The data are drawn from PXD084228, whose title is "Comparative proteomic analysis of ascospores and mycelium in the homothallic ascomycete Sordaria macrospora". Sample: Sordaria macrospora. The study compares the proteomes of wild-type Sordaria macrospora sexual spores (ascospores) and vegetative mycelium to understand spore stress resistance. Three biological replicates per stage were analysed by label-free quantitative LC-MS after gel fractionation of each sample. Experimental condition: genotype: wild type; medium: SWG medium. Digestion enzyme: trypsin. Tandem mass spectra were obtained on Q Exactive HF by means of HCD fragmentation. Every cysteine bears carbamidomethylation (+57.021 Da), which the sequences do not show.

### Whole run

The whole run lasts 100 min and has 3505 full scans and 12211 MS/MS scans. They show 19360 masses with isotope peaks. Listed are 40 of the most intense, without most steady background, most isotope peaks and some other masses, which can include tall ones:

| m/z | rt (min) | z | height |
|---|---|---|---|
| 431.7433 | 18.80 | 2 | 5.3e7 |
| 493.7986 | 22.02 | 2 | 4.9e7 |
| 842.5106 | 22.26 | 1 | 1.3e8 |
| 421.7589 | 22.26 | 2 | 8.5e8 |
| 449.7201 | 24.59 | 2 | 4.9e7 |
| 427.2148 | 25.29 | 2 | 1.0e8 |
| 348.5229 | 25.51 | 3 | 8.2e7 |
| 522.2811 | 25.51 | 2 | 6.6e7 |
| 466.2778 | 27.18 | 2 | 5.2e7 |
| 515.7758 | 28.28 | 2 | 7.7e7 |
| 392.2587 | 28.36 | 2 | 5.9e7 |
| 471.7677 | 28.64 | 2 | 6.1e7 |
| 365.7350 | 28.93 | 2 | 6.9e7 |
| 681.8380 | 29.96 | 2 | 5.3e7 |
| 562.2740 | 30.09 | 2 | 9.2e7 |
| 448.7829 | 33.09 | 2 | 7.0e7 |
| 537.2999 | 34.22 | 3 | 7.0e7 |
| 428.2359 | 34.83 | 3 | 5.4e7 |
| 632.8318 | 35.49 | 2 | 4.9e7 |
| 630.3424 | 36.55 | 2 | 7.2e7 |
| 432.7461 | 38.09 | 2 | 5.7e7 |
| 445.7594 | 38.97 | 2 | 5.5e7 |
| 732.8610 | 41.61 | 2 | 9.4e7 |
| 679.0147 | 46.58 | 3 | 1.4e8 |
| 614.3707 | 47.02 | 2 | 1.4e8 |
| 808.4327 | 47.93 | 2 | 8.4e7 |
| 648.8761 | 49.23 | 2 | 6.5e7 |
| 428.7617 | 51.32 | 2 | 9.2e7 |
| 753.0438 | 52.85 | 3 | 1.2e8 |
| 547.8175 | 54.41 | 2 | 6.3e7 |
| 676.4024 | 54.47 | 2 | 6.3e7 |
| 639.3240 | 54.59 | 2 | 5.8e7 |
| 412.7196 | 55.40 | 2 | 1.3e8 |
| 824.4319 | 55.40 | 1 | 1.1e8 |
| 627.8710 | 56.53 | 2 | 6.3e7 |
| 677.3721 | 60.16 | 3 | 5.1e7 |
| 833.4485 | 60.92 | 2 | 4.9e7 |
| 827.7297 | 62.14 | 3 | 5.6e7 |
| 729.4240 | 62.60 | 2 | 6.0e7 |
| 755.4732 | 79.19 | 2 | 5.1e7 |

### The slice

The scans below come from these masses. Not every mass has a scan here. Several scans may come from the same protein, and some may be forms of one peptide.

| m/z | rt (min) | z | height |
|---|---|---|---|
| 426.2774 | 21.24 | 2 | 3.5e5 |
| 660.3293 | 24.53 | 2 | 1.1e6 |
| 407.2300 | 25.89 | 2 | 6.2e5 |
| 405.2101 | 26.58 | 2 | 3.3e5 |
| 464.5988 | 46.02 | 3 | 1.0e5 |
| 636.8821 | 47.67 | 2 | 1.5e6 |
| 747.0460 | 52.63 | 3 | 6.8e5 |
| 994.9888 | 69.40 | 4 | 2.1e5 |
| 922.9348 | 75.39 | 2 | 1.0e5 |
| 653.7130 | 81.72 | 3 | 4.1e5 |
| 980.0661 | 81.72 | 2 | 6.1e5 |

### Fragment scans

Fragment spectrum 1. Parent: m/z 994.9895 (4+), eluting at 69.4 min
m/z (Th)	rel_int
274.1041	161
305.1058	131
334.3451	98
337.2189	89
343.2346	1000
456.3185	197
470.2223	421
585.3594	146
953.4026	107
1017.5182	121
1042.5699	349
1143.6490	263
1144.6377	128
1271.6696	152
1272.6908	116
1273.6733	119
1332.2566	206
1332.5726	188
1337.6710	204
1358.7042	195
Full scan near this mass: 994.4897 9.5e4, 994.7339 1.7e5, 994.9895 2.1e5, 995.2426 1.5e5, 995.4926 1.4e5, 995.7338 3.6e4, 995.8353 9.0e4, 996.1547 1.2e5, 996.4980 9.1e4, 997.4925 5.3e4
Candidates:
1) LLANADIHDFSQAEDSAATQEFELSQTSEIQELPVK selected as M+2 (low)
From: PITH domain-containing protein (SMACR_06742, A0A8S8ZSE7), if the peptide is right
What each peak is:
ion	m/z
internal DSA	274.1041
y(3)	343.2346
y(4)	456.3185
y(5)	585.3594
y(9)	1042.5699
y(11)	1271.6696
y(12)	1358.7042

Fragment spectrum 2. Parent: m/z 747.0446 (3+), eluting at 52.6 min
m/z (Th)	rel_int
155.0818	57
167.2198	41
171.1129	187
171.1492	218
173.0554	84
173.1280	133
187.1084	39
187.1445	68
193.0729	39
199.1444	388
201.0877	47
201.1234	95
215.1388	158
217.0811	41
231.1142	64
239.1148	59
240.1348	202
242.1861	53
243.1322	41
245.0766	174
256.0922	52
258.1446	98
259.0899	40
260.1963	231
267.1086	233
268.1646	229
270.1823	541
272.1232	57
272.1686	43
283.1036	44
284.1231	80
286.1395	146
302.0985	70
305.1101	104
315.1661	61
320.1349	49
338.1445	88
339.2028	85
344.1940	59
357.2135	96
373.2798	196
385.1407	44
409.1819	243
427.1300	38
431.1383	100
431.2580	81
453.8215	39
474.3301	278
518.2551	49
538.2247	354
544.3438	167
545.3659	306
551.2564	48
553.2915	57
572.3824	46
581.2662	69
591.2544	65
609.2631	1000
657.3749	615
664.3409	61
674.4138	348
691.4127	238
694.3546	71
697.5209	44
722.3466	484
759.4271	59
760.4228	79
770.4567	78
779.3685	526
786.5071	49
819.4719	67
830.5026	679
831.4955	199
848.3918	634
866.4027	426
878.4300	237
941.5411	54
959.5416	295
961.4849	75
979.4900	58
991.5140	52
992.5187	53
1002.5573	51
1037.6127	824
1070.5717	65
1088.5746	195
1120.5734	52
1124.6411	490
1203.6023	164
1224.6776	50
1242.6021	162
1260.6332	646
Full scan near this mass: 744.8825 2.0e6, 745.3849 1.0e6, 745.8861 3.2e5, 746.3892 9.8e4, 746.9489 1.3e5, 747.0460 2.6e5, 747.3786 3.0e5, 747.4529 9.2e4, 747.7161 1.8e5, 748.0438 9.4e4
Candidates:
1) HEAAEALGSLGDEEGVEATLLK (very high)
From: Deoxyhypusine hydroxylase (LIA1, A0A8S9A426)
What each peak is:
ion	m/z
internal LG	171.1129
internal GD	173.0554
internal SL-CO	173.1280
y(3)++	187.1445
internal EA	201.0877
internal SL	201.1234
internal TL	215.1388
internal DE-CO	217.0811
a(2)	239.1148
internal LGS-H2O	240.1348
y(2)-H2O	242.1861
internal DE	245.0766
internal LGS	258.1446
y(2)	260.1963
b(2)	267.1086
internal EAA	272.1232
internal LGD	286.1395
internal GDE	302.0985
internal GSLG	315.1661
b(3)-H2O	320.1349
b(3)	338.1445
y(3)	373.2798
b(4)	409.1819
internal GDEE	431.1383
y(4)	474.3301
b(5)	538.2247
y(5)	545.3659
a(6)	581.2662
b(6)-H2O	591.2544
b(6)	609.2631
y(6)-NH3	657.3749
y(6)	674.4138
a(7)	694.3546
b(7)	722.3466
b(8)	779.3685
y(8)	830.5026
b(9)-H2O	848.3918
b(9)	866.4027
y(9)-H2O	941.5411
y(9)	959.5416
b(10)-H2O	961.4849
b(10)	979.4900
y(10)-H2O	1070.5717
y(10)	1088.5746
y(11)	1203.6023
y(12)-H2O	1242.6021
y(12)	1260.6332
Probable co-eluting peptide: VVAVSPGLIPGTGIGR [z=2] - b(2) 199.1444, b(3) 270.1823, y(8) 770.4567, y(11) 1037.6127, y(12) 1124.6411

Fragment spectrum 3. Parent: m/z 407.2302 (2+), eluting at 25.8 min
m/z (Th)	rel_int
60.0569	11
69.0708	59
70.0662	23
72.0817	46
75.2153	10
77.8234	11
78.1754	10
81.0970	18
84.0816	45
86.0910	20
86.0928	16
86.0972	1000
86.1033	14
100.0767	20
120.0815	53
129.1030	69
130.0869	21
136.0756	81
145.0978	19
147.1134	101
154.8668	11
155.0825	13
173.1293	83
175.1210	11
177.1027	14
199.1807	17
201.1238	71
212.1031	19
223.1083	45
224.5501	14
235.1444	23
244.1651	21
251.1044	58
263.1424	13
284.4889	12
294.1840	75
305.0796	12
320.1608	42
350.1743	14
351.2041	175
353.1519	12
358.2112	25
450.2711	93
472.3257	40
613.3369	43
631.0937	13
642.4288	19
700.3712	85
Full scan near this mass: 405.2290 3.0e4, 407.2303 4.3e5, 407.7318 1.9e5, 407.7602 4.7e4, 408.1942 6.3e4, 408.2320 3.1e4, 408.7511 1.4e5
Candidates:
1) ISYVGFK (very high)
From: PITH domain-containing protein (SMACR_06742, A0A8S8ZSE7)
What each peak is:
ion	m/z
V immonium	72.0817
K-NH3 immonium	84.0816
L/I immonium	86.0972
F immonium	120.0815
y(1)-H2O	129.1030
y(1)-NH3	130.0869
Y immonium	136.0756
y(1)	147.1134
a(2)	173.1293
b(2)	201.1238
internal SY-CO	223.1083
internal YV-CO	235.1444
internal SY	251.1044
internal YV	263.1424
y(2)	294.1840
internal YVG	320.1608
internal SYV	350.1743
y(3)	351.2041
y(4)	450.2711
y(5)	613.3369
y(6)	700.3712

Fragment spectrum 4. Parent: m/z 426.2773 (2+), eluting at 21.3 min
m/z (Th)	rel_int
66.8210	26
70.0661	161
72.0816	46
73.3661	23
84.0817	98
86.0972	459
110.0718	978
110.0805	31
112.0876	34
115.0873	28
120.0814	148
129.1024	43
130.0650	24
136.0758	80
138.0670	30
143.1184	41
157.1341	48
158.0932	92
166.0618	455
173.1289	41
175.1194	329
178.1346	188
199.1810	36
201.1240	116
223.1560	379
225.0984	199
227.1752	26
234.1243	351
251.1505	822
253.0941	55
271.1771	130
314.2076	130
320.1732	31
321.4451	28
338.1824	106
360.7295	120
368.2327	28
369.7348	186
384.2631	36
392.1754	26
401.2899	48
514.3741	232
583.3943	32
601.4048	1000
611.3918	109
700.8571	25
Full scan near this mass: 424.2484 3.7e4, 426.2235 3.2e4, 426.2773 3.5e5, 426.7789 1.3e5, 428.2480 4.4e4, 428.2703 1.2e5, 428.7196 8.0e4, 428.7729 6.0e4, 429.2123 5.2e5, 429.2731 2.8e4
Candidates:
1) LHSILLR (high)
From: PITH domain-containing protein (SMACR_06742, A0A8S8ZSE7)
What each peak is:
ion	m/z
L/I immonium	86.0972
H immonium	110.0718
R-NH3 immonium	112.0876
y(1)-NH3	158.0932
internal SI-CO	173.1289
y(1)	175.1194
internal IL-CO	199.1810
internal SI	201.1240
a(2)	223.1560
internal HS	225.0984
internal IL	227.1752
b(2)	251.1505
y(2)-NH3	271.1771
internal SIL	314.2076
b(3)-H2O	320.1732
b(3)	338.1824
y(6)-H2O++	360.7295
y(6)++	369.7348
y(3)-NH3	384.2631
y(3)	401.2899
y(4)	514.3741
y(5)-H2O	583.3943
y(5)	601.4048

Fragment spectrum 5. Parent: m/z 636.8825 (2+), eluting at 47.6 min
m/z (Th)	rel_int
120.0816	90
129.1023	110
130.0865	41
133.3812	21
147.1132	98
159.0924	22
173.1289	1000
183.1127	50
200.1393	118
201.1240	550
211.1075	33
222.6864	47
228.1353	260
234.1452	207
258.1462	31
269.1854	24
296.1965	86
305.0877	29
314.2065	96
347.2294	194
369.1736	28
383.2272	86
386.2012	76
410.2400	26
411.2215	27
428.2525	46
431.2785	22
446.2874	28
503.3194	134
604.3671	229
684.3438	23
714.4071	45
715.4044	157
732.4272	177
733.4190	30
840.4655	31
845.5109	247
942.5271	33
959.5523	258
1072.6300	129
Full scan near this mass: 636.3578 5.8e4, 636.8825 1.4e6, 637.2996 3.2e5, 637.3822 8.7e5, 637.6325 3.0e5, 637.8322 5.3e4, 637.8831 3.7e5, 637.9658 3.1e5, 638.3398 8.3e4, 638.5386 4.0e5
Candidates:
1) SLLNIQTGVLSK (very high)
From: Uncharacterized protein (SMACR_00644, A0A8S9A0J7)
What each peak is:
ion	m/z
y(1)-H2O	129.1023
y(1)-NH3	130.0865
y(1)	147.1132
a(2)	173.1289
b(2)-H2O	183.1127
internal LN-CO	200.1393
b(2)	201.1240
internal LN	228.1353
y(2)	234.1452
internal TGV	258.1462
b(3)-H2O	296.1965
b(3)	314.2065
y(3)	347.2294
internal QTGV	386.2012
b(4)-H2O	410.2400
b(4)-NH3	411.2215
b(4)	428.2525
y(5)	503.3194
y(6)	604.3671
y(7)-NH3	715.4044
y(7)	732.4272
y(8)	845.5109
y(9)-NH3	942.5271
y(9)	959.5523
y(10)	1072.6300

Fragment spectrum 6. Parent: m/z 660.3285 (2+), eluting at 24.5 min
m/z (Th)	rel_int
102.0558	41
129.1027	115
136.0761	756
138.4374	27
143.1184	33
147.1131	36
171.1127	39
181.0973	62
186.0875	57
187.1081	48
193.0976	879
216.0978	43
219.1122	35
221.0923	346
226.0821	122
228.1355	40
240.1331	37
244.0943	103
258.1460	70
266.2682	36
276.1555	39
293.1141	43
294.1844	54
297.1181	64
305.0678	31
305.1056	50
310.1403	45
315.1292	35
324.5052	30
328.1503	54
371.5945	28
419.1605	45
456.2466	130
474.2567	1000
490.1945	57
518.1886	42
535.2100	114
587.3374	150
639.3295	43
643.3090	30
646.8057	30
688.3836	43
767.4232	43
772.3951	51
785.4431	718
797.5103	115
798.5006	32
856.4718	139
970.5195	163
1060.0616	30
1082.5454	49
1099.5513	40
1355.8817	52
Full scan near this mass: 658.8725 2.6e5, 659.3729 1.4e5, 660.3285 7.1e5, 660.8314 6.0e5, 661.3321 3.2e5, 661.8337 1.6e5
Candidates:
1) GYENAPTLPTEK (very high)
From: Uncharacterized protein (SMACR_00644, A0A8S9A0J7)
What each peak is:
ion	m/z
E immonium	102.0558
y(1)-H2O	129.1027
Y immonium	136.0761
y(1)	147.1131
internal NA	186.0875
a(2)	193.0976
internal EN-CO	216.0978
b(2)	221.0923
internal EN-H2O	226.0821
internal EN	244.0943
y(2)-H2O	258.1460
y(2)	276.1555
internal YE	293.1141
internal ENA-H2O	297.1181
internal PTE-H2O	310.1403
internal ENA	315.1292
internal PTE	328.1503
y(4)-H2O	456.2466
y(4)	474.2567
b(5)-NH3	518.1886
b(5)	535.2100
y(5)	587.3374
internal PTLPTE	639.3295
y(6)	688.3836
y(7)-H2O	767.4232
y(7)	785.4431
y(8)	856.4718
y(9)	970.5195
y(10)-NH3	1082.5454
y(10)	1099.5513

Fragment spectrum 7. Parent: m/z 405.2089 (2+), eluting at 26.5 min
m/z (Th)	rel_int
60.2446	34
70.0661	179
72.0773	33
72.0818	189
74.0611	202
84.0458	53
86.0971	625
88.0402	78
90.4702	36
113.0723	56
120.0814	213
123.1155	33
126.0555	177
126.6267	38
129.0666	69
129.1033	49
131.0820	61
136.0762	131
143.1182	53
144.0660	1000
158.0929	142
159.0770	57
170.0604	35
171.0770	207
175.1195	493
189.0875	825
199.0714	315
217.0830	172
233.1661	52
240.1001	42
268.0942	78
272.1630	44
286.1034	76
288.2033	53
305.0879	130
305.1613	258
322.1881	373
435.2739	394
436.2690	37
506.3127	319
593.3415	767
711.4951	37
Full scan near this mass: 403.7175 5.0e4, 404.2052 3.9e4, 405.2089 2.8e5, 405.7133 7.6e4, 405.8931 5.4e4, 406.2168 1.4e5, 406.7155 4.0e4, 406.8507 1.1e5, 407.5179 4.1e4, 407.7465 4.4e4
Candidates:
1) DTSALFR (high)
From: Deoxyhypusine hydroxylase (LIA1, A0A8S9A426)
What each peak is:
ion	m/z
T immonium	74.0611
L/I immonium	86.0971
a(1)	88.0402
F immonium	120.0814
internal SA-CO	131.0820
y(1)-NH3	158.0929
internal SA	159.0770
y(1)	175.1195
a(2)	189.0875
b(2)-H2O	199.0714
b(2)	217.0830
internal SAL	272.1630
b(3)-H2O	286.1034
y(2)-NH3	305.1613
y(2)	322.1881
y(3)	435.2739
y(4)	506.3127
y(5)	593.3415

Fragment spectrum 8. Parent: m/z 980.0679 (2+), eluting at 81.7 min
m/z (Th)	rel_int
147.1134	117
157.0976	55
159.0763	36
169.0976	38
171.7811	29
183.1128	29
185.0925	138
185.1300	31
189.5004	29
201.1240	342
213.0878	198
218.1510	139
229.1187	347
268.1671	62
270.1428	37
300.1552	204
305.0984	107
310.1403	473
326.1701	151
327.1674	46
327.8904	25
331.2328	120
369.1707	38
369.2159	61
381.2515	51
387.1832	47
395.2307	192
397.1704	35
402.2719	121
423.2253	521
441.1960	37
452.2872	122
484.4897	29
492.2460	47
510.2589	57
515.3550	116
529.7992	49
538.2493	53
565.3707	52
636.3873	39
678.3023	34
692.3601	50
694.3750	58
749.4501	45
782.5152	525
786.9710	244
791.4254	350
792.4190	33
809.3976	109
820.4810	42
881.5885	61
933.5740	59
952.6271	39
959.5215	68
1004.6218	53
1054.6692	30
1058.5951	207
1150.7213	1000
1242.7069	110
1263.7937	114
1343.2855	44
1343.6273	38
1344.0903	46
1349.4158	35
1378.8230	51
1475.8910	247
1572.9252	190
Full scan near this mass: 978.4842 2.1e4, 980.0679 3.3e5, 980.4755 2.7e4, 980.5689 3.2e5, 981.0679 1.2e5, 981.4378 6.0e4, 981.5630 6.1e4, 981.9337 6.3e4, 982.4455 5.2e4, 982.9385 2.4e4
Candidates:
1) DLASPPDLPTAVPAVLALAK (very high)
From: Deoxyhypusine hydroxylase (LIA1, A0A8S9A426)
What each peak is:
ion	m/z
y(1)	147.1134
internal SP-CO	157.0976
internal AS	159.0763
internal PA	169.0976
internal SP	185.0925
internal LA	185.1300
a(2)	201.1240
internal PD	213.0878
y(2)	218.1510
b(2)	229.1187
internal AVP	268.1671
internal PTA	270.1428
b(3)	300.1552
internal PPD	310.1403
internal PDL	326.1701
y(3)	331.2328
b(4)-H2O	369.1707
internal LASP	369.2159
internal PAVL	381.2515
b(4)	387.1832
internal SPPD	397.1704
y(4)	402.2719
internal PPDL	423.2253
internal PAVLA	452.2872
y(5)	515.3550
internal PAVLAL	565.3707
b(7)-H2O	678.3023
y(8)	782.5152
y(16)++	786.9710
b(8)	809.3976
y(9)	881.5885
y(10)	952.6271
y(12)	1150.7213
y(13)	1263.7937
y(14)	1378.8230
y(15)	1475.8910
y(16)	1572.9252

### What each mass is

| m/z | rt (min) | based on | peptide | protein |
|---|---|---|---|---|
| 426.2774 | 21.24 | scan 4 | LHSILLR | PITH domain-containing protein (A0A8S8ZSE7) |
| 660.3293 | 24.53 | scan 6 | GYENAPTLPTEK | Uncharacterized protein (A0A8S9A0J7) |
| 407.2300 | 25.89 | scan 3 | ISYVGFK | PITH domain-containing protein (A0A8S8ZSE7) |
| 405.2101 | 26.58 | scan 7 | DTSALFR | LIA1 |
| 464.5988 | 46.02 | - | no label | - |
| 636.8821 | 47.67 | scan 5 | SLLNIQTGVLSK | Uncharacterized protein (A0A8S9A0J7) |
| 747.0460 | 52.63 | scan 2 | HEAAEALGSLGDEEGVEATLLK | LIA1 |
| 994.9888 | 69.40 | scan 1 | LLANADIHDFSQAEDSAATQEFELSQTSEIQELPVK selected as M+2 (uncertain) | PITH domain-containing protein (A0A8S8ZSE7), if the peptide is right |
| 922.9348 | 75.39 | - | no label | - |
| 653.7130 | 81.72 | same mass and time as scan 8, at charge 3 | DLASPPDLPTAVPAVLALAK | LIA1 |
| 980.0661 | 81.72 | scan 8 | DLASPPDLPTAVPAVLALAK | LIA1 |

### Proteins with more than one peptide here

- Scans 2, 7 and 8: 3 peptides of Deoxyhypusine hydroxylase (LIA1, A0A8S9A426). These scans cover residues 199-218, 222-228 and 262-283 of its 324 residues.
- Scans 3 and 4: 2 peptides of PITH domain-containing protein (SMACR_06742, A0A8S8ZSE7). These scans cover residues 94-100 and 176-182 of its 223 residues. Scan 1 may belong here too.
- Scans 5 and 6: 2 peptides of Uncharacterized protein (SMACR_00644, A0A8S9A0J7). These scans cover residues 13-24 and 30-41 of its 199 residues.